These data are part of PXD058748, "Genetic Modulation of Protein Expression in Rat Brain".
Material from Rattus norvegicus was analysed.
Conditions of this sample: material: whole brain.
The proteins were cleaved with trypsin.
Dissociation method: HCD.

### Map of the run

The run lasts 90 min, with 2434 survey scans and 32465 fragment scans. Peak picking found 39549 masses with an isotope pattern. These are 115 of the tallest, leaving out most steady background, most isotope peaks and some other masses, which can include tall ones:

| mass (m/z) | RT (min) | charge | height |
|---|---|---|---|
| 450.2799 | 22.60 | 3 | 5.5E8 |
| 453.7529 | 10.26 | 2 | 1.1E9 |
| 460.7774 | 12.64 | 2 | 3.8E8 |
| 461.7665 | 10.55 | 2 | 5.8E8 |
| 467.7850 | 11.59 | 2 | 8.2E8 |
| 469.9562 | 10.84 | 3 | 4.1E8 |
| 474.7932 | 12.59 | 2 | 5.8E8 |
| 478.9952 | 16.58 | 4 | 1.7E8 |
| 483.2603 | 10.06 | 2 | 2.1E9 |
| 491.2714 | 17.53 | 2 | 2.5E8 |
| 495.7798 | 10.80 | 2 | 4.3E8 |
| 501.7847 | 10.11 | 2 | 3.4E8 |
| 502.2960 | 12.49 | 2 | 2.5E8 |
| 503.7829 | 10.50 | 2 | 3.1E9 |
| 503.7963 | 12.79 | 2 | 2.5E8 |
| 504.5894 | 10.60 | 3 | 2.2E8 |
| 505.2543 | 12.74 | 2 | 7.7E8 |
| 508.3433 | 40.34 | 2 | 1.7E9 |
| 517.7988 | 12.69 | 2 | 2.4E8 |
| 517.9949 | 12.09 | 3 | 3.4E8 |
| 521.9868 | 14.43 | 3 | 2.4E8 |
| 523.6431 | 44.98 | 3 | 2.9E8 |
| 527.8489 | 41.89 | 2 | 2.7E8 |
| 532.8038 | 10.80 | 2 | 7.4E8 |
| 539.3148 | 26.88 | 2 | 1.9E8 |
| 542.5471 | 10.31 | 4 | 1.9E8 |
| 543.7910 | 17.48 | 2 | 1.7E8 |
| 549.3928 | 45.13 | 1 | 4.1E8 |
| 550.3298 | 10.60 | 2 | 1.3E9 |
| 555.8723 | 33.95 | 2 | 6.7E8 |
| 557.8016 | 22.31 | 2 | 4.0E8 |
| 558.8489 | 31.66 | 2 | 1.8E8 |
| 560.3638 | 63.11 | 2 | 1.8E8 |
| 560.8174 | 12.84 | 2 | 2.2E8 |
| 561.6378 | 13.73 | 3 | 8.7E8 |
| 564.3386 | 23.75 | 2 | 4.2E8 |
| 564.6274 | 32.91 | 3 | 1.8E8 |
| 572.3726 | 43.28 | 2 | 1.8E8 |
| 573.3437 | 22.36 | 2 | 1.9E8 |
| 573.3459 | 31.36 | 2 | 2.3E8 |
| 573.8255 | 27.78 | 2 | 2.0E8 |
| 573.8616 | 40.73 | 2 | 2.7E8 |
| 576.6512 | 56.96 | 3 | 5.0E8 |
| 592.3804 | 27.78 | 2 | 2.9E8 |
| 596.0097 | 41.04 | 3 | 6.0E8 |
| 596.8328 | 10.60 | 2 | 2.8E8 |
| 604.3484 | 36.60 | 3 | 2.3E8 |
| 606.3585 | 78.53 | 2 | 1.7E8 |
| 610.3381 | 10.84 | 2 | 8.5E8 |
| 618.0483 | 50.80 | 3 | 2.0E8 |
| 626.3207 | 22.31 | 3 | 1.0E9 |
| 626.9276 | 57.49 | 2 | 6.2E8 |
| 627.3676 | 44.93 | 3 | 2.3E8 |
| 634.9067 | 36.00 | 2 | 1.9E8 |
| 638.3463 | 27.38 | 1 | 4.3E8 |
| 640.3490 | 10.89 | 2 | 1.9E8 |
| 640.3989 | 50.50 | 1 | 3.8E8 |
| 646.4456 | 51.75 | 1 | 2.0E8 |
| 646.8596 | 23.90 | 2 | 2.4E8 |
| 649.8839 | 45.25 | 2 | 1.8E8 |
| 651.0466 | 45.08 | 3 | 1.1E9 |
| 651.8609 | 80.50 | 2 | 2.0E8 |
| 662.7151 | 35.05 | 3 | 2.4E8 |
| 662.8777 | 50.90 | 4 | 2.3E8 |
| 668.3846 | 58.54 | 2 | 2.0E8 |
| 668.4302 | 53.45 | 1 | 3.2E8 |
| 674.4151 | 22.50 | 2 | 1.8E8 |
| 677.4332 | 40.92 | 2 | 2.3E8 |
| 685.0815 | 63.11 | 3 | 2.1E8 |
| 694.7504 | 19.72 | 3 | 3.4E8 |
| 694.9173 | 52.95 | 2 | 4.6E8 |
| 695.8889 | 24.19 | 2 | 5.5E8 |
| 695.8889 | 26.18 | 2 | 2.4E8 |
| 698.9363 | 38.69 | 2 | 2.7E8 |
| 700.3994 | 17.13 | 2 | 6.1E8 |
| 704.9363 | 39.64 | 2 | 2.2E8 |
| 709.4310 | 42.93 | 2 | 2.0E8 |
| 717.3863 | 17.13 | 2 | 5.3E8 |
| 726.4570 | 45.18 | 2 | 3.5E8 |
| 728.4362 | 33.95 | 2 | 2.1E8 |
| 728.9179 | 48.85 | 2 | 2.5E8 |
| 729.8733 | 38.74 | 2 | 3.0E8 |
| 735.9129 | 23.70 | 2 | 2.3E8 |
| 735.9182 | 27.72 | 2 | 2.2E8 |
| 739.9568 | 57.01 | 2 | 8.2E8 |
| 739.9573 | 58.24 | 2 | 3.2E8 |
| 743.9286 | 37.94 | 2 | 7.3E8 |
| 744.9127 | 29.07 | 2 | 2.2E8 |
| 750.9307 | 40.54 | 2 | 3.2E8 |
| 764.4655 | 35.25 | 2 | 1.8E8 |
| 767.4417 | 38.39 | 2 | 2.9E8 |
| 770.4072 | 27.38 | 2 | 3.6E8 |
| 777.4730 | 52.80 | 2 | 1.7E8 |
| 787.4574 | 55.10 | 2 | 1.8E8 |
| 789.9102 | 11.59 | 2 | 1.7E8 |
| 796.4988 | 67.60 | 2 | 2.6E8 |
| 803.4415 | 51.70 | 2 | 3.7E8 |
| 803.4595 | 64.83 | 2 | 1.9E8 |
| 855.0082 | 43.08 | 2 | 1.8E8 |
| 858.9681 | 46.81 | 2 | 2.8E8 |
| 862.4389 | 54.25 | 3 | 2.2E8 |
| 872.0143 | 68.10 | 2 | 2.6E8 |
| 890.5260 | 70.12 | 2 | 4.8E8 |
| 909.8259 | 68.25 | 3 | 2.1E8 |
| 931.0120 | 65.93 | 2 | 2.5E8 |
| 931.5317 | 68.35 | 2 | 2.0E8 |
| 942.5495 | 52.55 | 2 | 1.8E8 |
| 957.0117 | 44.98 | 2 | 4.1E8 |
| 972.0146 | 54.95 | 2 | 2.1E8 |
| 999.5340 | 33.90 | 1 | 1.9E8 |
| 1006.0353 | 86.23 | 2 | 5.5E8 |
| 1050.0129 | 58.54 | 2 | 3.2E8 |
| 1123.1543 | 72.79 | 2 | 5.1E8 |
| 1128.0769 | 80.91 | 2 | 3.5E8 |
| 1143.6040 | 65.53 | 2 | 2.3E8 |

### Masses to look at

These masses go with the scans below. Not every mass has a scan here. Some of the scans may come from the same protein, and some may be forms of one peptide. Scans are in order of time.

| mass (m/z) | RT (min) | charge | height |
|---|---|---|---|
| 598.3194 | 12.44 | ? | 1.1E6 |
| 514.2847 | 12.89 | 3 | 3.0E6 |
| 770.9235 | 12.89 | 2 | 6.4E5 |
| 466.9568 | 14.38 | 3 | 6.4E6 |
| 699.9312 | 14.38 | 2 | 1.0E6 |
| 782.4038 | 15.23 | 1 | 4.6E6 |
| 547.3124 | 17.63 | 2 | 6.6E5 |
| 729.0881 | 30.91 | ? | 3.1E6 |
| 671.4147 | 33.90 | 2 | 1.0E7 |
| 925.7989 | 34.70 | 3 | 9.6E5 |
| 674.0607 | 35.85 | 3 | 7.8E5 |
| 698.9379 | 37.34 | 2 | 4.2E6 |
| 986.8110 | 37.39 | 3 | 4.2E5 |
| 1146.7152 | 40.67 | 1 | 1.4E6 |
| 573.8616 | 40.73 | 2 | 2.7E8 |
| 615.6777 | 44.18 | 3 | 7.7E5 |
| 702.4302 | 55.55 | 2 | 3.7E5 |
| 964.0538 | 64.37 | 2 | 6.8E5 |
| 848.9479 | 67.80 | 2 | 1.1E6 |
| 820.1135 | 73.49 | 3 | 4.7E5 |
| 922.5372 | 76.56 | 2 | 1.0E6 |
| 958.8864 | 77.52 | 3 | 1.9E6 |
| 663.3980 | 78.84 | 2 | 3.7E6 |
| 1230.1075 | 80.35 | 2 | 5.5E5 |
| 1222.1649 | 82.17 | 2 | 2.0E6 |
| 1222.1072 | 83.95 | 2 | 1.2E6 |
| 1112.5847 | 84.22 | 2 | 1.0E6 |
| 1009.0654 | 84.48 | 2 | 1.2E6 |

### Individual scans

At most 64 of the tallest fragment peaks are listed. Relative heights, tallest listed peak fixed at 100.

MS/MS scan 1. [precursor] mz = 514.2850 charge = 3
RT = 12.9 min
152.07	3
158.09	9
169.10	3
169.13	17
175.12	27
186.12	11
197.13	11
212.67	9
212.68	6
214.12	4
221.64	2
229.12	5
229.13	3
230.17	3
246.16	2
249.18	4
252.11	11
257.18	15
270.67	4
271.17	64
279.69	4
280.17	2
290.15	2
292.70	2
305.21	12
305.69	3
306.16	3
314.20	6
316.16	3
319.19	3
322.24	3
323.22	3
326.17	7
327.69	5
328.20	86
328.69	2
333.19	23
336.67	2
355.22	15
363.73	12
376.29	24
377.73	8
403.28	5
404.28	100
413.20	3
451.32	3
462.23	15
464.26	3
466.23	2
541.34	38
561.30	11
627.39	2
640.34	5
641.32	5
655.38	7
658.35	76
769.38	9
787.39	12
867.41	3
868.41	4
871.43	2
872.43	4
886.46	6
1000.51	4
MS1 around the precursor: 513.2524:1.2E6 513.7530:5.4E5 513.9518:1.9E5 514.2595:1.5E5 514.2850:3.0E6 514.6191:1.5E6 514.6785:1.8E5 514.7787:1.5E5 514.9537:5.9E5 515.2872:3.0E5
Shortlist:
1) (+304.21)-VHNVEPVESAR (99%)
From: Nucleobindin-2 (Nucb2, Q9JI85)
Explained peaks: 404.28 = b1, 328.20 = b3++, 658.35 = y6, 271.17 = b2++, 541.34 = b2, 175.12 = y1, 376.29 = a1, 333.19 = y3, 169.13 = internal-PV-CO, 462.23 = y4, 305.21 = cleaved tag, 787.39 = y7, 186.12 = internal-NV-CO, 197.13 = internal-PV, 561.30 = y5, 252.11 = internal-HN, 769.38 = y7-H2O, 158.09 = y1-NH3, 377.73 = b4++, 655.38 = b3, 326.17 = internal-VEP, 886.46 = y8, 229.12 = internal-VE, 641.32 = y6-NH3, 640.34 = y6-H2O, 214.12 = internal-NV, 1000.51 = y9, 413.20 = internal-PVES, 229.13 = y2-NH3, 316.16 = y3-NH3, 319.19 = b3-H2O++, 246.16 = y2, 627.39 = a3

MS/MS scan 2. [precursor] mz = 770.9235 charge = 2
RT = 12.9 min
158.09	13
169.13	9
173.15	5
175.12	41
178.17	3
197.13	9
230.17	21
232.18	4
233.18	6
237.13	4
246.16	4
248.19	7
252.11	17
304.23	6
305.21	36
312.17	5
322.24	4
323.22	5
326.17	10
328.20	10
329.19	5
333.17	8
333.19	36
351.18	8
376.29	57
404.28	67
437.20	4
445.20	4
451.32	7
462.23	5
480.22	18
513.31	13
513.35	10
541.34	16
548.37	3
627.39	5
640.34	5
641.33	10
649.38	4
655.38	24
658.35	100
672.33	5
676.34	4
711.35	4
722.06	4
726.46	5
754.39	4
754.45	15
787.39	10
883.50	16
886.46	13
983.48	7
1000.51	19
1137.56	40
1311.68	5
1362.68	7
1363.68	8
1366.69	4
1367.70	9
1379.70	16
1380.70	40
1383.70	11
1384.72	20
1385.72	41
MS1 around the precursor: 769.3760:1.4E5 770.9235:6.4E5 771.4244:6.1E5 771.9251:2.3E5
Same neutral mass as scan 1, at another charge and at about the same time. The peaks in common include scan 1's y1, y2, y3, y4, y6, y7, y8 and y9.
Shortlist:
1) (+304.21)-VHNVEPVESAR (99%)
From: Nucleobindin-2 (Nucb2, Q9JI85)
Explained peaks: 658.35 = y6, 404.28 = b1, 376.29 = a1, 175.12 = y1, 1137.56 = y10, 305.21 = cleaved tag, 333.19 = y3, 655.38 = b3, 1000.51 = y9, 480.22 = internal-HNVE, 252.11 = internal-HN, 883.50 = b5, 541.34 = b2, 754.45 = b4, 886.46 = y8, 158.09 = y1-NH3, 326.17 = internal-VEP, 513.35 = a2, 641.33 = y6-NH3, 787.39 = y7, 169.13 = internal-PV-CO, 197.13 = internal-PV, 351.18 = internal-HNV, 983.48 = y9-NH3, 462.23 = y4, 640.34 = y6-H2O, 627.39 = a3, 726.46 = a4, 246.16 = y2, 445.20 = y4-NH3

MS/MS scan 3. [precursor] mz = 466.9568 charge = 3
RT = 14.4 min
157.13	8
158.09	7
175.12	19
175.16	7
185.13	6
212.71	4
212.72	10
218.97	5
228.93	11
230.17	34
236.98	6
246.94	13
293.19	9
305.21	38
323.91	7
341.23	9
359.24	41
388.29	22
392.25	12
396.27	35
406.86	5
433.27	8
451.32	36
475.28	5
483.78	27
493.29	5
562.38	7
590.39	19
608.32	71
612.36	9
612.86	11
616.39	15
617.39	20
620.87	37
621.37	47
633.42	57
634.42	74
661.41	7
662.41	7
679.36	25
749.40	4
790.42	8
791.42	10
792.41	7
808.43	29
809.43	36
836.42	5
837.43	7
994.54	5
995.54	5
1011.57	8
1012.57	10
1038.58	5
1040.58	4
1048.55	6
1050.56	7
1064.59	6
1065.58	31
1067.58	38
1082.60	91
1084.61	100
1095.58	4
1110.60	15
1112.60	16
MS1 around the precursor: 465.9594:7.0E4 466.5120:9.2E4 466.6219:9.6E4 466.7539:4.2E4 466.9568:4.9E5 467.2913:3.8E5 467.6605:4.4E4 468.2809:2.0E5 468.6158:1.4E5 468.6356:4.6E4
Shortlist:
1) (+304.21)-STDALRK(+304.21) (95%)
From: Plasma membrane calcium-transporting ATPase 1 (Atp2b1, P11505)
Explained peaks: 608.32 = b3, 305.21 = cleaved tag, 451.32 = y1, 396.27 = y4++, 679.36 = b4, 590.39 = y2-NH3, 392.25 = b1, 475.28 = b2-H2O, 493.29 = b2

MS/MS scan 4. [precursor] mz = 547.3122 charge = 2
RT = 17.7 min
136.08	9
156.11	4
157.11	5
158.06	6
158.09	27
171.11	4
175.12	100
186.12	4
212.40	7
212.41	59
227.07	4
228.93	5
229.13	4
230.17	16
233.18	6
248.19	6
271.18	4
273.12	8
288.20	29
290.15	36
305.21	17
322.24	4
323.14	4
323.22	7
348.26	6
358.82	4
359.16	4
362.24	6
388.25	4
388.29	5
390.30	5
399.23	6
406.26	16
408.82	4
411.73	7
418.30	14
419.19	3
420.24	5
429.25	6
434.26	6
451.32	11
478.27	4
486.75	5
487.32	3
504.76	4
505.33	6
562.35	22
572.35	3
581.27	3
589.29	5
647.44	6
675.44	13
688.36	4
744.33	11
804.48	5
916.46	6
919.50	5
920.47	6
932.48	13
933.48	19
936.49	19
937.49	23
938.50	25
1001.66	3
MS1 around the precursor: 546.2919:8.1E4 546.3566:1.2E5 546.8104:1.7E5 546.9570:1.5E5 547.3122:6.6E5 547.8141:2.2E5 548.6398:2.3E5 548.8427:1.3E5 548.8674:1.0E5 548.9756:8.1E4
Shortlist:
1) (+304.21)-TVGLEDR (99%)
From: Telomerase-binding protein EST1A (Smg6, A6HGP2)
Explained peaks: 175.12 = y1, 290.15 = y2, 158.09 = y1-NH3, 562.35 = b3, 305.21 = cleaved tag, 406.26 = b1, 675.44 = b4, 273.12 = y2-NH3, 647.44 = a4, 505.33 = b2, 157.11 = y1-H2O, 919.50 = b6, 804.48 = b5, 589.29 = y5, 688.36 = y6, 487.32 = b2-H2O, 419.19 = y3

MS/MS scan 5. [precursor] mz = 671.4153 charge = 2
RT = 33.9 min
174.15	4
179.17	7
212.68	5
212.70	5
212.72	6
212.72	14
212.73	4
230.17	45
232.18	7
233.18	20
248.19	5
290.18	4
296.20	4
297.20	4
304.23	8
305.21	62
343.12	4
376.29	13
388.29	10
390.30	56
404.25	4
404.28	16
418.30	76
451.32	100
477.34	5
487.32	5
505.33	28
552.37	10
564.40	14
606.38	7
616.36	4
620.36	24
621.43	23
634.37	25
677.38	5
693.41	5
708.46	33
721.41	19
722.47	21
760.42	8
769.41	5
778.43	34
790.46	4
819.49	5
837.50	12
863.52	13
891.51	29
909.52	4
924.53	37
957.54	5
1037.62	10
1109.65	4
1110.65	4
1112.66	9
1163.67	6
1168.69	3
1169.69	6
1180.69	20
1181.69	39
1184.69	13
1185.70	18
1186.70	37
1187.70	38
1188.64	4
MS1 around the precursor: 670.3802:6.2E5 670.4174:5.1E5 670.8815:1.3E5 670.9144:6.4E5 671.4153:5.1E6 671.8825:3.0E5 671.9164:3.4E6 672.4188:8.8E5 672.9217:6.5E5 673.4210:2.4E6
Shortlist:
1) (+304.21)-ISESGIK(+304.21) (99%)
From: Exocyst complex component 4 (Exoc4, Q62824)
Explained peaks: 451.32 = y1, 418.30 = b1, 305.21 = cleaved tag, 390.30 = a1, 924.53 = y6, 778.43 = b5, 708.46 = y4, 891.51 = b6, 505.33 = b2, 634.37 = b3, 621.43 = y3, 721.41 = b4, 564.40 = y2, 863.52 = a6, 837.50 = y5, 760.42 = b5-H2O, 606.38 = a3, 819.49 = y5-H2O, 487.32 = b2-H2O, 693.41 = a4, 477.34 = a2, 616.36 = b3-H2O

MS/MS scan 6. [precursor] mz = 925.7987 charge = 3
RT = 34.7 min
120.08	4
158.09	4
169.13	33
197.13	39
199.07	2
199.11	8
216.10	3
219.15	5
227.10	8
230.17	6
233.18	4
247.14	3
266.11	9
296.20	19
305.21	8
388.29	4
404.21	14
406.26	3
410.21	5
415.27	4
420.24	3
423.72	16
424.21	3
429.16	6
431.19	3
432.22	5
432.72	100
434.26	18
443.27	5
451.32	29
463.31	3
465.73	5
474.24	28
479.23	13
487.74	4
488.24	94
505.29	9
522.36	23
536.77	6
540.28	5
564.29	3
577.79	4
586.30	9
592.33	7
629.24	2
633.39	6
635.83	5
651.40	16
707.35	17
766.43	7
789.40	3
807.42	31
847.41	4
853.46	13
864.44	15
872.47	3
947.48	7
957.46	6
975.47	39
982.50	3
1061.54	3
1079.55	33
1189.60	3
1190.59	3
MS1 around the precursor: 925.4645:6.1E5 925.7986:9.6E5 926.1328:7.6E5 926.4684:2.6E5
Shortlist:
1) (+304.21)-EASDM(+15.99)GQPVVFSQPESDEAK(+304.21) (90%)
From: NUBP iron-sulfur cluster assembly factor like (Nubpl, A0A8I6ARC8)
Explained peaks: 975.47 = b7-CH4SO, 1079.55 = y7, 451.32 = y1, 522.36 = y2, 296.20 = internal-PVV, 434.26 = b1, 707.35 = b4, 651.40 = y3, 853.46 = y5, 505.29 = b2, 305.21 = cleaved tag, 592.33 = b3, 766.43 = y4, 633.39 = y3-H2O, 429.16 = internal-PESD, 443.27 = internal-PVVF, 540.28 = y7++, 120.08 = Imm-F, 847.41 = b6-CH4SO, 1061.54 = y7-H2O, 982.50 = y6, 1189.60 = y8-H2O, 406.26 = a1, 1190.59 = y8-NH3, 629.24 = internal-PESDEA

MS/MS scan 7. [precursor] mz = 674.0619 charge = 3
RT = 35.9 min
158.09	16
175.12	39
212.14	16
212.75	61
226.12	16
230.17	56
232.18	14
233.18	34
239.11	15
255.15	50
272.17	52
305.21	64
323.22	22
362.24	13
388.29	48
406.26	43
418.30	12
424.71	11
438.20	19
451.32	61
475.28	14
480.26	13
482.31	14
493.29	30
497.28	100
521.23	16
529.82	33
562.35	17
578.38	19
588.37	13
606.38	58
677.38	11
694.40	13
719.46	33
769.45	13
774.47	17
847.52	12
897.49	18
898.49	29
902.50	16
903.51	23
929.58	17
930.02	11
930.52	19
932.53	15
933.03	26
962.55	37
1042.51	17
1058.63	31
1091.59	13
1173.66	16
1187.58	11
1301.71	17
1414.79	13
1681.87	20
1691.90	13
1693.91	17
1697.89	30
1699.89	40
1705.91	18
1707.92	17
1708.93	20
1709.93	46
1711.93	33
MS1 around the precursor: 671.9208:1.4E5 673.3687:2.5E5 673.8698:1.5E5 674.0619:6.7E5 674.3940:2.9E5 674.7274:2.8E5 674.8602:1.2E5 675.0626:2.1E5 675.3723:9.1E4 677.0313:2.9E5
Shortlist:
1) (+304.21)-TSLLQDEK(+304.21)PQPR (99%)
From: Protein YIPF2 (Yipf2, Q5XIT3)
Explained peaks: 497.28 = y4, 305.21 = cleaved tag, 606.38 = b3, 272.17 = y2, 255.15 = y2-NH3, 406.26 = b1, 175.12 = y1, 962.55 = b6, 529.82 = y6++, 719.46 = b4, 1058.63 = y6, 493.29 = b2, 578.38 = a3, 1301.71 = y8, 562.35 = internal-EK(+304.21), 929.58 = y5, 1173.66 = y7, 158.09 = y1-NH3, 226.12 = internal-PQ, 475.28 = b2-H2O, 480.26 = y4-NH3, 588.37 = b3-H2O, 1091.59 = b7, 1414.79 = y9, 847.52 = b5, 677.38 = internal-DEK(+304.21)

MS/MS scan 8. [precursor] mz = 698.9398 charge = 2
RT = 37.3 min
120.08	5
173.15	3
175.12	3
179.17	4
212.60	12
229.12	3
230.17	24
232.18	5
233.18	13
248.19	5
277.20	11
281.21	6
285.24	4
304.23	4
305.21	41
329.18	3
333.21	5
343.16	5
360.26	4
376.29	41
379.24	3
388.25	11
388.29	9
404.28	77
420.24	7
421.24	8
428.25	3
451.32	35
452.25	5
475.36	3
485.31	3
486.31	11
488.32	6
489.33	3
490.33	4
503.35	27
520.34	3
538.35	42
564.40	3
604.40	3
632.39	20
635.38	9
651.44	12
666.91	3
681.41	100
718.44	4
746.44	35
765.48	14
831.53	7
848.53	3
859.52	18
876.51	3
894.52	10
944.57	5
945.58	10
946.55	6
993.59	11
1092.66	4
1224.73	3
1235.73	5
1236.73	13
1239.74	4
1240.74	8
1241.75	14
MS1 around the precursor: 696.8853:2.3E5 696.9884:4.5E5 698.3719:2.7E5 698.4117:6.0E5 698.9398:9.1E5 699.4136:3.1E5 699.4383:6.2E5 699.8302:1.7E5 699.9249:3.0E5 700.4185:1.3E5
Shortlist:
1) (+304.21)-VVENISK(+304.21) (99%)
From: F-box/LRR-repeat protein 20 (Fbxl20, Q9QZH7)
Explained peaks: 404.28 = b1, 538.35 = y2, 305.21 = cleaved tag, 376.29 = a1, 451.32 = y1, 746.44 = b4, 503.35 = b2, 632.39 = b3, 859.52 = b5, 765.48 = y4, 651.44 = y3, 993.59 = y6, 894.52 = y5, 831.53 = a5, 946.55 = b6, 343.16 = internal-VEN, 718.44 = a4, 876.51 = y5-H2O, 229.12 = internal-VE, 475.36 = a2, 520.34 = y2-H2O, 604.40 = a3

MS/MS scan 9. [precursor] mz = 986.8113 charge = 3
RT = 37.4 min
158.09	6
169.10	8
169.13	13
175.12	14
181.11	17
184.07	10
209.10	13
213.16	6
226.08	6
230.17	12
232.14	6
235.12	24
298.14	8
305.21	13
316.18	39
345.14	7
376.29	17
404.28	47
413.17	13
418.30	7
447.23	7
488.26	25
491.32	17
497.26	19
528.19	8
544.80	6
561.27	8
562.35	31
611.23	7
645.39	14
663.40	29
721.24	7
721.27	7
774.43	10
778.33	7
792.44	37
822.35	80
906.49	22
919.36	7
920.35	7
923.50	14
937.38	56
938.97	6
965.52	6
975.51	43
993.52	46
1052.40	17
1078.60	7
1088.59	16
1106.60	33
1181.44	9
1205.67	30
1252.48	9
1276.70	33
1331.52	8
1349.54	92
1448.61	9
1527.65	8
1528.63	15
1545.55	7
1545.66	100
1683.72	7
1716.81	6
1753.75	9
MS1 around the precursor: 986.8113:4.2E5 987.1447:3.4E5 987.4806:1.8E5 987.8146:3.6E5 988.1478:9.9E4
Shortlist:
1) (+304.21)-VSATENSLVAHPVPAEDDTC(+57.02)NSQGR (99%)
From: LIM domain and actin-binding protein 1 (Lima1, F1LR10)
Explained peaks: 1545.66 = y14, 1349.54 = y12, 822.35 = y7, 937.38 = y8, 404.28 = b1, 993.52 = b7, 975.51 = b7-H2O, 792.44 = b5, 1276.70 = b10, 1106.60 = b8, 562.35 = b3, 1205.67 = b9, 663.40 = b4, 235.12 = internal-HP, 906.49 = b6, 1052.40 = y9, 491.32 = b2, 376.29 = a1, 181.11 = internal-AH-CO, 1088.59 = b8-H2O, 1528.63 = y14-NH3, 645.39 = b4-H2O, 175.12 = y1, 413.17 = internal-PAED, 209.10 = internal-AH, 305.21 = cleaved tag, 774.43 = b5-H2O, 1753.75 = y16, 1448.61 = y13, 1252.48 = y11, 1181.44 = y10, 561.27 = y5, 1331.52 = y12-H2O, 528.19 = internal-PAEDD, 1527.65 = y14-H2O, 169.10 = internal-PA, 298.14 = internal-PAE, 447.23 = y4, 345.14 = internal-TEN, 920.35 = y8-NH3, 1078.60 = a8, 919.36 = y8-H2O, 232.14 = y2, 965.52 = a7, 158.09 = y1-NH3, 213.16 = internal-LV

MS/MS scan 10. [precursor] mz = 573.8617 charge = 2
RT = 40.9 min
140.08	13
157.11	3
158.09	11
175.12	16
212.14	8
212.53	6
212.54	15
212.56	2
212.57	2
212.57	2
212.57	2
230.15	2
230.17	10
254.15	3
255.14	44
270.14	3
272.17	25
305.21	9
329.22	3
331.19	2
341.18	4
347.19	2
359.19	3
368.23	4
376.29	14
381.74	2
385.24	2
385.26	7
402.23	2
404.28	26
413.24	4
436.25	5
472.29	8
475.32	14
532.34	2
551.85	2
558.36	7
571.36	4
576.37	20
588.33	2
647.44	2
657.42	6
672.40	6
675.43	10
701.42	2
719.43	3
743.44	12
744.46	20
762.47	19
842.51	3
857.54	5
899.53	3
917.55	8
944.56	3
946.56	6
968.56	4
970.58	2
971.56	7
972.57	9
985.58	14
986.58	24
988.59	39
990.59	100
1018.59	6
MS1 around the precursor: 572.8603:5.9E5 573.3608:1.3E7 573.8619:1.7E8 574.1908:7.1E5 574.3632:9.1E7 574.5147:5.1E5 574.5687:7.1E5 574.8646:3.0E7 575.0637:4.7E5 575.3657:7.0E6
Shortlist:
1) (+304.21)-VATVSLPR (99%)
From: Trypsin (P00761, Sus scrofa), a common contaminant
Explained peaks: 255.14 = y2-NH3, 404.28 = b1, 272.17 = y2, 576.37 = b3, 744.46 = b5-H2O, 762.47 = b5, 175.12 = y1, 475.32 = b2, 376.29 = a1, 743.44 = y7, 158.09 = y1-NH3, 675.43 = b4, 305.21 = cleaved tag, 472.29 = y4, 385.26 = y3, 558.36 = b3-H2O, 657.42 = b4-H2O, 672.40 = y6, 857.54 = b6-H2O, 571.36 = y5, 368.23 = y3-NH3, 157.11 = y1-H2O, 359.19 = internal-ATVS, 647.44 = a4

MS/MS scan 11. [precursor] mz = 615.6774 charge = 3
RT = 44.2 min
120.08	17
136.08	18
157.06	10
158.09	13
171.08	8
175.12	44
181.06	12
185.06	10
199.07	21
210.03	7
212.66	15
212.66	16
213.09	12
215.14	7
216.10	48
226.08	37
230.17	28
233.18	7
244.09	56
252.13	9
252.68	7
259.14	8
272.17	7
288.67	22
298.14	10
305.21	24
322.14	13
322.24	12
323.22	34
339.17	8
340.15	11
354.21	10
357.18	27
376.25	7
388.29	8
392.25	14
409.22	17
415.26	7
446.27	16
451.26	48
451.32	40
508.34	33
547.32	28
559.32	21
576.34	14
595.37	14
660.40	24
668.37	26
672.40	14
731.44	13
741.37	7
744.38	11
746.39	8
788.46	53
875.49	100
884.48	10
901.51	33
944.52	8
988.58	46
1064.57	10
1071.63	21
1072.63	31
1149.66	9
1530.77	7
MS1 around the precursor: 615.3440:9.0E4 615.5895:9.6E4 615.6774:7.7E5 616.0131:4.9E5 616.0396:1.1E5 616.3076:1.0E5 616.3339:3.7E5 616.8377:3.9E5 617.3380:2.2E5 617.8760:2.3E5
Shortlist:
1) (+304.21)-RDIPDYLC(+57.02)GK(+304.21) (99%)
From: E3 ubiquitin-protein ligase CHIP (Stub1, A6HD62)
Explained peaks: 451.26 = b5++, 451.32 = y1, 901.51 = b5, 508.34 = y2, 668.37 = y3, 305.21 = cleaved tag, 288.67 = b2++, 559.32 = b2-NH3, 136.08 = Imm-Y, 576.34 = b2, 672.40 = b3-NH3, 1064.57 = b6, 884.48 = b5-NH3, 944.52 = y5

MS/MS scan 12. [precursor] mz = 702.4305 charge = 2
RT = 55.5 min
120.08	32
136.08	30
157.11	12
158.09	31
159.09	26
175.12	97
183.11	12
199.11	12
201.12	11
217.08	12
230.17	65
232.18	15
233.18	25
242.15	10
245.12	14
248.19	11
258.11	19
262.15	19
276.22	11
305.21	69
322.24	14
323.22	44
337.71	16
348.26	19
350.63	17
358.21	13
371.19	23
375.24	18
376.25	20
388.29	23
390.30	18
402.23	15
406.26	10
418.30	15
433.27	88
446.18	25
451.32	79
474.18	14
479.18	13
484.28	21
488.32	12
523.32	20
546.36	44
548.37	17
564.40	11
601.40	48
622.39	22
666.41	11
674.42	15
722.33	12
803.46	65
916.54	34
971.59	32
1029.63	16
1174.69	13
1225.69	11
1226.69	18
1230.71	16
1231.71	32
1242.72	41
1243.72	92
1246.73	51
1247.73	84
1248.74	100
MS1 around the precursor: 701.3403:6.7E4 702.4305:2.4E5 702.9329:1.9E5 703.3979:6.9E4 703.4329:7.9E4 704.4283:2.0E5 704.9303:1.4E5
Shortlist:
1) (+304.21)-QIQELIISR (99%)
From: Dual serine/threonine and tyrosine protein kinase (Dstyk, Q6XUX2)
Explained peaks: 175.12 = y1, 433.27 = b1, 305.21 = cleaved tag, 803.46 = b4, 601.40 = y5, 546.36 = b2, 916.54 = b5, 971.59 = y8, 158.09 = y1-NH3, 371.19 = internal-IQE, 484.28 = internal-IQEL, 262.15 = y2, 375.24 = y3, 1029.63 = b6, 674.42 = b3, 245.12 = y2-NH3, 358.21 = y3-NH3, 488.32 = y4, 157.11 = y1-H2O

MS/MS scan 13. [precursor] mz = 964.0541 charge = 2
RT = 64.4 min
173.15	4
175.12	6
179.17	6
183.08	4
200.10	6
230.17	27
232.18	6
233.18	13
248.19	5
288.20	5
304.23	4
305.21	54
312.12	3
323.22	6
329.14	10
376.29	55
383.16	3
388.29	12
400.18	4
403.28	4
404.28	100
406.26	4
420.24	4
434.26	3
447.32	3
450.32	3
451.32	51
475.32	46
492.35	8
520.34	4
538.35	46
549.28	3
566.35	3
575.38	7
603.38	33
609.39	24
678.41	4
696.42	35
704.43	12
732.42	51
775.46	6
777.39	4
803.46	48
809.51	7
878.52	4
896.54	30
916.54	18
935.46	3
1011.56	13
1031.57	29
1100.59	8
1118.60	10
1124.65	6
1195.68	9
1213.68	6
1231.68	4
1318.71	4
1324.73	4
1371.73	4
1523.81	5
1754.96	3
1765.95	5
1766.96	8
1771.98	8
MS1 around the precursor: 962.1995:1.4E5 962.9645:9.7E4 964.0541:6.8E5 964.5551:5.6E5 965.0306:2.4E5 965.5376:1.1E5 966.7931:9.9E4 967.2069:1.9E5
Shortlist:
1) (+304.21)-VAQEAIDSLSASK(+304.21) (99%)
From: Dual serine/threonine and tyrosine protein kinase (Dstyk, Q6XUX2)
Explained peaks: 404.28 = b1, 376.29 = a1, 305.21 = cleaved tag, 732.42 = b4, 451.32 = y1, 803.46 = b5, 538.35 = y2, 475.32 = b2, 696.42 = y4, 603.38 = b3, 896.54 = y6, 1031.57 = b7, 609.39 = y3, 916.54 = b6, 1011.56 = y7, 704.43 = a4, 1118.60 = b8, 329.14 = internal-AQE, 1195.68 = y9, 1100.59 = b8-H2O, 575.38 = a3, 809.51 = y5, 1213.68 = b9-H2O, 1124.65 = y8, 200.10 = internal-AQ, 775.46 = a5, 1523.81 = y12, 400.18 = internal-AQEA, 878.52 = y6-H2O, 1318.71 = b10, 1231.68 = b9, 1371.73 = b11-H2O, 678.41 = y4-H2O, 1324.73 = y10, 520.34 = y2-H2O, 447.32 = a2

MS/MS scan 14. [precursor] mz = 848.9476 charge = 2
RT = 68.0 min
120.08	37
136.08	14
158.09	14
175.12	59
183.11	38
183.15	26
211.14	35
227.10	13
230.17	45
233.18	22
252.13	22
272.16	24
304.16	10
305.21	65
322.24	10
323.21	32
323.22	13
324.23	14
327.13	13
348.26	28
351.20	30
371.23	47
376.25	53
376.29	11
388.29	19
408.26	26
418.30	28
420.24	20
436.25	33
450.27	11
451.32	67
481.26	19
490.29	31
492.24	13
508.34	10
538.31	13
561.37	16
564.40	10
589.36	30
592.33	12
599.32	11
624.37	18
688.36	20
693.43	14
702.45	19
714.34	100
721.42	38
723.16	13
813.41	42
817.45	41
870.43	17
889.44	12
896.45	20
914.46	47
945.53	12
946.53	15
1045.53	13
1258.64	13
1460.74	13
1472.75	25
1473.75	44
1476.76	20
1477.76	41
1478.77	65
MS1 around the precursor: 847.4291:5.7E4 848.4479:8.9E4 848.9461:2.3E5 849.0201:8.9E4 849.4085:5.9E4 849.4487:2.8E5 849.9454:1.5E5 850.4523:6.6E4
Shortlist:
1) (+304.21)-ANVINEIM(+15.99)STER (99%)
From: Rho guanine nucleotide exchange factor 9 (Arhgef9, Q9QX73)
Explained peaks: 305.21 = cleaved tag, 175.12 = y1, 376.25 = b1, 490.29 = b2, 589.36 = b3, 348.26 = a1, 688.36 = y6-CH4SO, 702.45 = b4, 561.37 = a3, 158.09 = y1-NH3, 492.24 = y4, 945.53 = b6, 304.16 = y2

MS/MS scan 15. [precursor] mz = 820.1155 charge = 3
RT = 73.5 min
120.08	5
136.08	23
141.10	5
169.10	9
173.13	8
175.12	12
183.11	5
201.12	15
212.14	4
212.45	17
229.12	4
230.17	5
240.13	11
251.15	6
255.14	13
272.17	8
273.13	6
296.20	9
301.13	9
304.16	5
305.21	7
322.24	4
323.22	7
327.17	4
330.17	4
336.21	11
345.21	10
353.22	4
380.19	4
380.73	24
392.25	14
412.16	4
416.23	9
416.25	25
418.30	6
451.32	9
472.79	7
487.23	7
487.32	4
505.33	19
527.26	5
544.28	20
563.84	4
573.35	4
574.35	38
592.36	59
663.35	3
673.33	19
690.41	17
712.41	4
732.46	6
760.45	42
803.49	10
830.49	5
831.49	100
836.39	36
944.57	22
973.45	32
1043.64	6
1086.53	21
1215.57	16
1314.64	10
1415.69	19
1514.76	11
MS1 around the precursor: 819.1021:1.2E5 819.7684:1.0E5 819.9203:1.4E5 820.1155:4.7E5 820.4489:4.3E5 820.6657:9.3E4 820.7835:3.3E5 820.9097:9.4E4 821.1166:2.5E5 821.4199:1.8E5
Shortlist:
1) (+304.21)-SLSPAAIVTVELHYEQGSPR (99%)
From: C2CD2-like (C2cd2l, F7EUW3)
Explained peaks: 831.49 = b6, 592.36 = b3, 760.45 = b5, 574.35 = b3-H2O, 836.39 = y7, 973.45 = y8, 136.08 = Imm-Y, 944.57 = b7, 1086.53 = y9, 544.28 = y5, 1415.69 = y12, 673.33 = y6, 505.33 = b2, 1215.57 = y10, 201.12 = internal-LS, 392.25 = b1, 255.14 = y2-NH3, 175.12 = y1, 240.13 = internal-PAA, 1514.76 = y13, 1314.64 = y11, 803.49 = a6, 169.10 = internal-PA, 416.23 = y4, 301.13 = internal-HY, 173.13 = internal-LS-CO, 272.17 = y2, 487.23 = y8++, 305.21 = cleaved tag, 251.15 = internal-LH, 732.46 = a5, 1043.64 = b8, 273.13 = internal-HY-CO, 183.11 = internal-LS-H2O, 527.26 = y5-NH3, 141.10 = internal-PA-CO, 487.32 = b2-H2O, 229.12 = internal-VE, 330.17 = internal-TVE, 380.19 = internal-ELH, 353.22 = internal-PAAI, 327.17 = internal-SPAA

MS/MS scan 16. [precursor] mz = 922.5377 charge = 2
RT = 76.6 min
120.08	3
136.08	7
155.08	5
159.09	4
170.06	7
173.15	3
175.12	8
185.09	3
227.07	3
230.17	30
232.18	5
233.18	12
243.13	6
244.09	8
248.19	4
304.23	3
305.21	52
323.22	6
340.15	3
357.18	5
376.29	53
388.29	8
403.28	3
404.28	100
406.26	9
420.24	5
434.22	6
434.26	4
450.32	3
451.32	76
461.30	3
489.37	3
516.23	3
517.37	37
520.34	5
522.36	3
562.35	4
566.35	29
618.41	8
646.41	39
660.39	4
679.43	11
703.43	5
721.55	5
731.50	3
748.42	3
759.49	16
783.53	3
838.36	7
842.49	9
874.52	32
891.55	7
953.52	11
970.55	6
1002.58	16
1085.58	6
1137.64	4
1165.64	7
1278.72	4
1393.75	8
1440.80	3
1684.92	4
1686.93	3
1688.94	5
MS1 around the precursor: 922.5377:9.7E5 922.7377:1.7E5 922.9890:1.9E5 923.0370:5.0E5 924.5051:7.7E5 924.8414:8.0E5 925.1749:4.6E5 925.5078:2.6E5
Shortlist:
1) (+304.21)-VIELDQYLDK(+304.21) (99%)
From: Ectonucleotide pyrophosphatase/phosphodiesterase family member 5 (Enpp5, P84039)
Explained peaks: 404.28 = b1, 451.32 = y1, 376.29 = a1, 305.21 = cleaved tag, 646.41 = b3, 517.37 = b2, 874.52 = b5, 566.35 = y2, 759.49 = b4, 1002.58 = b6, 679.43 = y3, 953.52 = y5-NH3, 842.49 = y4, 618.41 = a3, 244.09 = internal-DQ, 1393.75 = b9, 1165.64 = b7, 136.08 = Imm-Y, 243.13 = internal-IE, 970.55 = y5, 1085.58 = y6, 357.18 = internal-LDQ, 1137.64 = a7, 1278.72 = b8, 489.37 = a2, 731.50 = a4, 1440.80 = y9

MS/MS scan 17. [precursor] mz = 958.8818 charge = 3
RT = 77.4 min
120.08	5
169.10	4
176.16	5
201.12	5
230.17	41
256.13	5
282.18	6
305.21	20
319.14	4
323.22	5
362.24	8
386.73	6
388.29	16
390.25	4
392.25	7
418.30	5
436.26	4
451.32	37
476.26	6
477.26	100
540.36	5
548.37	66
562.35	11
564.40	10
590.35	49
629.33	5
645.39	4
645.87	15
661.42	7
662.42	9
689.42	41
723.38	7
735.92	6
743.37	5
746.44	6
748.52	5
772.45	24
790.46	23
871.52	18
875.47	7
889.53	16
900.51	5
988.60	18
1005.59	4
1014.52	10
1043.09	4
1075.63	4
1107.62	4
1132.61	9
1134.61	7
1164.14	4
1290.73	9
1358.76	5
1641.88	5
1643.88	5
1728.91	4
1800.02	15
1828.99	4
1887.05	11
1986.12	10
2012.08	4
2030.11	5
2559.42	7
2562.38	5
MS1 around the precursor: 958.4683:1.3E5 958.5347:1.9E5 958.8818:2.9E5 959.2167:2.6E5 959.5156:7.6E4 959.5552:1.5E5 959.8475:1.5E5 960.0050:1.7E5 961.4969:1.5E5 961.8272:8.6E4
Shortlist:
1) (+304.21)-GDIVTVVSPALLDRETLENPK(+304.21) (99%)
From: Cadherin-13 (Cdh13, F1M7X3)
Explained peaks: 477.26 = b2, 548.37 = y2, 590.35 = b3, 689.42 = b4, 451.32 = y1, 772.45 = b5-H2O, 790.46 = b5, 305.21 = cleaved tag, 871.52 = b6-H2O, 988.60 = b7, 889.53 = b6, 1800.02 = y13, 645.87 = y8++, 1887.05 = y14, 562.35 = a3, 1986.12 = y15, 662.42 = y3, 1290.73 = y8, 362.24 = b1, 661.42 = a4, 282.18 = internal-PAL, 201.12 = internal-VT, 900.51 = y13++, 256.13 = internal-SPA, 169.10 = internal-PA, 1075.63 = b8, 645.39 = y3-NH3, 1164.14 = b19++, 1005.59 = y6, 1043.09 = y16++

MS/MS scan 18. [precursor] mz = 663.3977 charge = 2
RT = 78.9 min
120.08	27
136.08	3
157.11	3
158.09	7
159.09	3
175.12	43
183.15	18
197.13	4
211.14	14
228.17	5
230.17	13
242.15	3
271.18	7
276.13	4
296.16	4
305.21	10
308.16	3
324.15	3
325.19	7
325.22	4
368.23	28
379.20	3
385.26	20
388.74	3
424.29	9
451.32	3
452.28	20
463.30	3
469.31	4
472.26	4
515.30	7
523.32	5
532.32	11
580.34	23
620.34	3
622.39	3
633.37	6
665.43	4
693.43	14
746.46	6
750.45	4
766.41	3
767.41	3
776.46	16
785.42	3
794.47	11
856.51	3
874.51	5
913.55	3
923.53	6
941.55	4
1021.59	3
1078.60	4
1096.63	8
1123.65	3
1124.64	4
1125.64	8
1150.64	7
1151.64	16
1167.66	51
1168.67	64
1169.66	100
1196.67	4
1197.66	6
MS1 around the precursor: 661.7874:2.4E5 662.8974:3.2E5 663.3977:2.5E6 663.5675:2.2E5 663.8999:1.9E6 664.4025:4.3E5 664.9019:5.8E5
Shortlist:
1) (+304.21)-FQLTFPLR (99%)
From: Neuronal pentraxin-1 (Nptx1, P47971)
Explained peaks: 175.12 = y1, 368.23 = y3-NH3, 120.08 = Imm-F, 580.34 = b2, 452.28 = b1, 385.26 = y3, 776.46 = b4-H2O, 693.43 = b3, 532.32 = y4, 794.47 = b4, 305.21 = cleaved tag, 424.29 = a1, 515.30 = y4-NH3, 158.09 = y1-NH3, 271.18 = y2-NH3, 746.46 = y6, 923.53 = b5-H2O, 633.37 = y5, 874.51 = y7, 665.43 = a3, 941.55 = b5, 913.55 = a5, 856.51 = y7-H2O, 157.11 = y1-H2O

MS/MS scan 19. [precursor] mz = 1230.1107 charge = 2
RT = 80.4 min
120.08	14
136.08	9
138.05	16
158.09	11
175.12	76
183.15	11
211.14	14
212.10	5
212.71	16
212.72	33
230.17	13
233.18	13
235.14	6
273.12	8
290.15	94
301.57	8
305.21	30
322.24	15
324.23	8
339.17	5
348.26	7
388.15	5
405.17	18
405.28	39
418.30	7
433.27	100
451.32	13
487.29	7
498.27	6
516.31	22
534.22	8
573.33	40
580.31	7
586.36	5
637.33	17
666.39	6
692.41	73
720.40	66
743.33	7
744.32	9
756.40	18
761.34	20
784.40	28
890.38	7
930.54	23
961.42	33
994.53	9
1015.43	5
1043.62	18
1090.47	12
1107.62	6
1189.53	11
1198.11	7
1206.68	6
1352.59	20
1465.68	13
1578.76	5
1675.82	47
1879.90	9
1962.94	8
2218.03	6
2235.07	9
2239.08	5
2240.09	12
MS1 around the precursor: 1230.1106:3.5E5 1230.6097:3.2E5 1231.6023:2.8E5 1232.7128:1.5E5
Shortlist:
1) (+304.21)-QM(+15.99)GFPLIYVEAEQVEDDR (99%)
From: Aminopeptidase (Npepps, F1M9V7)
Explained peaks: 433.27 = b1, 290.15 = y2, 175.12 = y1, 720.40 = b4-CH4SO, 1675.82 = y14, 573.33 = b3-CH4SO, 405.28 = a1, 961.42 = y8, 305.21 = cleaved tag, 784.40 = b4, 930.54 = b6-CH4SO, 516.31 = b2-CH4SO, 761.34 = y6, 1352.59 = y11, 405.17 = y3, 756.40 = a4, 1043.62 = b7-CH4SO, 637.33 = b3, 120.08 = Imm-F, 211.14 = internal-PL, 1465.68 = y12, 1090.47 = y9, 158.09 = y1-NH3, 1189.53 = y10, 183.15 = internal-PL-CO, 136.08 = Imm-Y, 744.32 = y6-NH3, 1879.90 = y16, 994.53 = b6, 273.12 = y2-NH3, 1962.94 = y17-CH4SO, 534.22 = y4, 324.23 = internal-PLI, 1198.11 = p-CH4SO++, 890.38 = y7, 580.31 = b2, 487.29 = internal-PLIY, 743.33 = y6-H2O, 1107.62 = b7, 1206.68 = b8-CH4SO, 1578.76 = y13, 586.36 = internal-PLIYV, 388.15 = y3-NH3

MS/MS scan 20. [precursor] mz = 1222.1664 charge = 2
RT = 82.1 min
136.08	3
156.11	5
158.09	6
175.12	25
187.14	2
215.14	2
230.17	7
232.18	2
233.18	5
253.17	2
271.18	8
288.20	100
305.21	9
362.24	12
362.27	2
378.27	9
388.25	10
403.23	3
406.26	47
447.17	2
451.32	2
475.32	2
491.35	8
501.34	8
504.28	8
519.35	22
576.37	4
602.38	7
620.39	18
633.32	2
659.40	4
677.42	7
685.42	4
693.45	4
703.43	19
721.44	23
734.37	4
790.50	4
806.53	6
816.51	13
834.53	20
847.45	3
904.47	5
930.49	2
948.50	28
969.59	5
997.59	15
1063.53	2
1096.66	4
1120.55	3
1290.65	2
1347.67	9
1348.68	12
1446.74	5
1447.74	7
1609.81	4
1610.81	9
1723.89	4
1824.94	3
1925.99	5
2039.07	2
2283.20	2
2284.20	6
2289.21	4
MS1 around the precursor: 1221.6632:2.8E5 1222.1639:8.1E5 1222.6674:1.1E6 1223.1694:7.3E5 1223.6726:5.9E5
Shortlist:
1) (+304.21)-TITTLYVGGLGDTITETDLR (99%)
From: Pre-mRNA-splicing factor RBM22 (Rbm22, Q4V7D7)
Explained peaks: 288.20 = y2, 406.26 = b1, 948.50 = y8, 175.12 = y1, 721.44 = b4, 519.35 = b2, 834.53 = b5, 703.43 = b4-H2O, 620.39 = b3, 997.59 = b6, 816.51 = b5-H2O, 1348.68 = y13 13C, 378.27 = a1, 305.21 = cleaved tag, 1347.67 = y13, 271.18 = y2-NH3, 491.35 = a2, 501.34 = b2-H2O, 504.28 = y4, 1447.74 = y14 13C, 602.38 = b3-H2O, 158.09 = y1-NH3, 806.53 = a5, 969.59 = a6, 1446.74 = y14, 1096.66 = b7, 734.37 = y6, 693.45 = a4, 1609.81 = y15, 136.08 = Imm-Y, 1120.55 = y10, 403.23 = y3, 847.45 = y7, 1290.65 = y12, 187.14 = internal-IT-CO, 215.14 = internal-IT, 930.49 = y8-H2O, 447.17 = internal-TETD, 633.32 = y5, 1063.53 = y9

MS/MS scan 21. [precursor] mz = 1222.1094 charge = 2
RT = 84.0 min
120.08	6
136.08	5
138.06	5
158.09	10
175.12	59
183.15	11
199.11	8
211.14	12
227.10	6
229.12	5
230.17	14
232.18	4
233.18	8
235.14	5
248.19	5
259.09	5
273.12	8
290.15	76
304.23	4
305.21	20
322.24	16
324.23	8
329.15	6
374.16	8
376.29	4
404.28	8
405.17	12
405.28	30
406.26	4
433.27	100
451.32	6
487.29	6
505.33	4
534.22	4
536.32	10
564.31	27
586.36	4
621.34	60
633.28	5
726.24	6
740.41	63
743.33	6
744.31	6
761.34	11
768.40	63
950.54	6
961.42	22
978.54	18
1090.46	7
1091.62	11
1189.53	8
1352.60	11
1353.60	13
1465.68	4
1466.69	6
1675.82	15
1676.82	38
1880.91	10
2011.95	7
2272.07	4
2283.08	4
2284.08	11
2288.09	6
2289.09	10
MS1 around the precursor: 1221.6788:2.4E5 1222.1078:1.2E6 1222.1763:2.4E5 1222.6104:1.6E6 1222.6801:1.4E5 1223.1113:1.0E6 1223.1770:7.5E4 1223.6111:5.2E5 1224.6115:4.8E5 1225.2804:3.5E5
Against scan 19, this peptide measures about 16.00 Da lighter. Shared peaks include that scan's y4, y6, y8, y9, y10, y11, y12 and y14. Moved by the same mass: that scan's b2 to 564.31, b3 to 621.34, b4 to 768.40, b6 to 978.54, b7 to 1091.62.
Shortlist:
1) (+304.21)-QMGFPLIYVEAEQVEDDR (99%)
From: Aminopeptidase (Npepps, F1M9V7)
Explained peaks: 433.27 = b1, 290.15 = y2, 740.41 = a4, 768.40 = b4, 621.34 = b3, 175.12 = y1, 405.28 = a1, 564.31 = b2, 961.42 = y8, 305.21 = cleaved tag, 978.54 = b6, 1675.82 = y14, 1353.60 = y11 13C, 211.14 = internal-PL, 405.17 = y3, 183.15 = internal-PL-CO, 761.34 = y6, 1091.62 = b7, 1352.60 = y11, 158.09 = y1-NH3, 536.32 = a2, 273.12 = y2-NH3, 1189.53 = y10, 324.23 = internal-PLI, 1090.46 = y9, 1466.69 = y12 13C, 950.54 = a6, 743.33 = y6-H2O, 329.15 = internal-AEQ, 120.08 = Imm-F, 744.31 = y6-NH3, 487.29 = internal-PLIY, 229.12 = internal-VE, 633.28 = y5, 136.08 = Imm-Y, 534.22 = y4, 586.36 = internal-PLIYV, 1465.68 = y12

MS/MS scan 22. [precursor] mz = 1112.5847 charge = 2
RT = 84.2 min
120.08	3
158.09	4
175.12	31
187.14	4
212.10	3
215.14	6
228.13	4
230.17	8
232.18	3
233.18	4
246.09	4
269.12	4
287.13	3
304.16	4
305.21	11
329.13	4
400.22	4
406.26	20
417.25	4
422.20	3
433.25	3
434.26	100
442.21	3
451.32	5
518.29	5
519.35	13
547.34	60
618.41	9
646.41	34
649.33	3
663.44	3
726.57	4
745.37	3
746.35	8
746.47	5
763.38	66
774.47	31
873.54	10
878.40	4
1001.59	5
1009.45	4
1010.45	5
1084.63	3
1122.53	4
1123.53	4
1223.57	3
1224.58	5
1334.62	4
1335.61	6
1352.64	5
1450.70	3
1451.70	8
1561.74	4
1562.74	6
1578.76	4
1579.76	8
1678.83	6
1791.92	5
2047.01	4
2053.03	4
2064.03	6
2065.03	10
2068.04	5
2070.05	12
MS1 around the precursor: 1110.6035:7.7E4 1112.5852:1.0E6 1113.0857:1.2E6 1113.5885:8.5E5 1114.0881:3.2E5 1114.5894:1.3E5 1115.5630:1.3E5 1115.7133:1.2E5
Shortlist:
1) (+304.21)-ELVQVQTLMDNMTLER (99%)
From: Early endosome antigen 1 (Eea1, A0A8I6AIN6)
Explained peaks: 434.26 = b1, 763.38 = y6, 547.34 = b2, 646.41 = b3, 774.47 = b4, 175.12 = y1, 406.26 = a1, 519.35 = a2, 305.21 = cleaved tag, 873.54 = b5, 618.41 = a3, 746.35 = y6-NH3, 215.14 = internal-TL, 1562.74 = y13-NH3 13C, 518.29 = y4, 1001.59 = b6, 1010.45 = y8 13C, 746.47 = a4, 1561.74 = y13-NH3, 417.25 = y3, 228.13 = internal-VQ, 400.22 = y3-NH3, 158.09 = y1-NH3, 878.40 = y7, 1009.45 = y8, 1123.53 = y9 13C, 187.14 = internal-TL-CO, 246.09 = internal-NM, 304.16 = y2, 1122.53 = y9, 1578.76 = y13, 287.13 = y2-NH3, 1450.70 = y12, 1223.57 = y10, 649.33 = y5, 745.37 = y6-H2O, 1084.63 = b7-H2O

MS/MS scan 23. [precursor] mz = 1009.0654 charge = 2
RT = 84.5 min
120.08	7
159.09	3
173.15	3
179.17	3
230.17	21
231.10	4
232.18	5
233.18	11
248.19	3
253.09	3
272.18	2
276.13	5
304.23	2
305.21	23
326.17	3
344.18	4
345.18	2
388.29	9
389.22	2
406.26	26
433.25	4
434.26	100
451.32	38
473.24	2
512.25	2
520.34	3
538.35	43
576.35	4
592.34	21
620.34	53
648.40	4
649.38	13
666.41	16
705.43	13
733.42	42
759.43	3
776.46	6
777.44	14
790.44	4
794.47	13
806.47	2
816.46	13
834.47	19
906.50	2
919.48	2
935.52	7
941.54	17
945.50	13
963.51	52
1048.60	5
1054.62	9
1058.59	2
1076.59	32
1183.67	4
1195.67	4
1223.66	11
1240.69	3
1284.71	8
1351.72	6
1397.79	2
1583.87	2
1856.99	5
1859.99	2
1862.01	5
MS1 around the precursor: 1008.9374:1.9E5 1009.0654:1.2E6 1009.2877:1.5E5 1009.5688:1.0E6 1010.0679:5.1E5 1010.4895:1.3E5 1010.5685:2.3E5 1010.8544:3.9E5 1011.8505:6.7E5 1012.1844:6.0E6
Shortlist:
1) (+304.21)-EWLTELFQQSK(+304.21) (99%)
From: Eukaryotic translation initiation factor 4 gamma 2 (Eif4g2, A0ABZ3NNC4)
Explained peaks: 434.26 = b1, 620.34 = b2, 963.51 = b5, 538.35 = y2, 733.42 = b3, 451.32 = y1, 1076.59 = b6, 406.26 = a1, 305.21 = cleaved tag, 592.34 = y7++, 834.47 = b4, 941.54 = y5, 666.41 = y3, 777.44 = y4-NH3, 945.50 = b5-H2O, 649.38 = y3-NH3, 794.47 = y4, 705.43 = a3, 816.46 = b4-H2O, 1223.66 = b7, 1054.62 = y6, 1284.71 = y8, 120.08 = Imm-F, 935.52 = a5, 1351.72 = b8, 776.46 = y4-H2O, 1048.60 = a6, 276.13 = internal-FQ, 648.40 = y3-H2O, 344.18 = internal-LTE, 1183.67 = y7, 231.10 = internal-TE, 1195.67 = a7, 159.09 = Imm-W, 520.34 = y2-H2O, 326.17 = internal-LTE-H2O, 1058.59 = b6-H2O, 1583.87 = y10, 806.47 = a4, 1397.79 = y9, 389.22 = internal-LFQ

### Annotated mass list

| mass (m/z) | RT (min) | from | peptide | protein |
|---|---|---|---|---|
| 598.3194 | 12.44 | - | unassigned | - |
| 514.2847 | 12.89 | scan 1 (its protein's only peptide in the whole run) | (+304.21)-VHNVEPVESAR | Nucb2 (rests on one peptide) |
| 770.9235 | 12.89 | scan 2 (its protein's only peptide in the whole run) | (+304.21)-VHNVEPVESAR | Nucb2 (rests on one peptide) |
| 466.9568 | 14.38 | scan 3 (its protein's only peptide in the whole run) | (+304.21)-STDALRK(+304.21) | Atp2b1 (rests on one peptide) |
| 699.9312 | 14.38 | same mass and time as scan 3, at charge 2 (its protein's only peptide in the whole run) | (+304.21)-STDALRK(+304.21) | Atp2b1 (rests on one peptide) |
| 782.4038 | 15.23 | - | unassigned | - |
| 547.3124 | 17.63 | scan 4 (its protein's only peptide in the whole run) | (+304.21)-TVGLEDR | Smg6 (rests on one peptide) |
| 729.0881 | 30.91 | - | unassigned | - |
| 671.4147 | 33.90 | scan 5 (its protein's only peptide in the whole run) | (+304.21)-ISESGIK(+304.21) | Exoc4 (rests on one peptide) |
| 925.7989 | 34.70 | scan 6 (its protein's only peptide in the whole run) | (+304.21)-EASDM(+15.99)GQPVVFSQPESDEAK(+304.21) | Nubpl (rests on one peptide) |
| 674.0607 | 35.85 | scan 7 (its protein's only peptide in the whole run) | (+304.21)-TSLLQDEK(+304.21)PQPR | Yipf2 (rests on one peptide) |
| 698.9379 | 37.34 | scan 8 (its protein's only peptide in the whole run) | (+304.21)-VVENISK(+304.21) | Fbxl20 (rests on one peptide) |
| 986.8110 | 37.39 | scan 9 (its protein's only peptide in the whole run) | (+304.21)-VSATENSLVAHPVPAEDDTC(+57.02)NSQGR | Lima1 (rests on one peptide) |
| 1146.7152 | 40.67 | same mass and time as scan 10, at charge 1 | (+304.21)-VATVSLPR | Trypsin (P00761) of Sus scrofa, a contaminant |
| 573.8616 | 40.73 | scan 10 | (+304.21)-VATVSLPR | Trypsin (P00761) of Sus scrofa, a contaminant |
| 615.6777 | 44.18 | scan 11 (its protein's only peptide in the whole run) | (+304.21)-RDIPDYLC(+57.02)GK(+304.21) | Stub1 (rests on one peptide) |
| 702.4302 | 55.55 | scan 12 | (+304.21)-QIQELIISR | Dstyk |
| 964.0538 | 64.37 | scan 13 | (+304.21)-VAQEAIDSLSASK(+304.21) | Dstyk |
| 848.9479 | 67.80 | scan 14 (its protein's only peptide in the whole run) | (+304.21)-ANVINEIM(+15.99)STER | Arhgef9 (rests on one peptide) |
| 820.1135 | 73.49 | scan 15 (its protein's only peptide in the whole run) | (+304.21)-SLSPAAIVTVELHYEQGSPR | C2cd2l (rests on one peptide) |
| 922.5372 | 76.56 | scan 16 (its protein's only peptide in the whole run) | (+304.21)-VIELDQYLDK(+304.21) | Enpp5 (rests on one peptide) |
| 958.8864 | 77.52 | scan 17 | (+304.21)-GDIVTVVSPALLDRETLENPK(+304.21) | Cdh13 |
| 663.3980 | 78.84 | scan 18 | (+304.21)-FQLTFPLR | Nptx1 |
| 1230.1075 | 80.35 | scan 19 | (+304.21)-QM(+15.99)GFPLIYVEAEQVEDDR | Npepps |
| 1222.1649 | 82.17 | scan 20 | (+304.21)-TITTLYVGGLGDTITETDLR | Rbm22 |
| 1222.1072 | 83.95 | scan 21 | (+304.21)-QMGFPLIYVEAEQVEDDR | Npepps |
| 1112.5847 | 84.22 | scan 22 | (+304.21)-ELVQVQTLMDNMTLER | Eea1 |
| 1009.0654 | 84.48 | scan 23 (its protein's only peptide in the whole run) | (+304.21)-EWLTELFQQSK(+304.21) | Eif4g2 (rests on one peptide) |

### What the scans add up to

- Scans 12 and 13: 2 peptides of Dual serine/threonine and tyrosine protein kinase (Dstyk, Q6XUX2). These scans cover residues 461-469 and 566-578 of its 927 residues.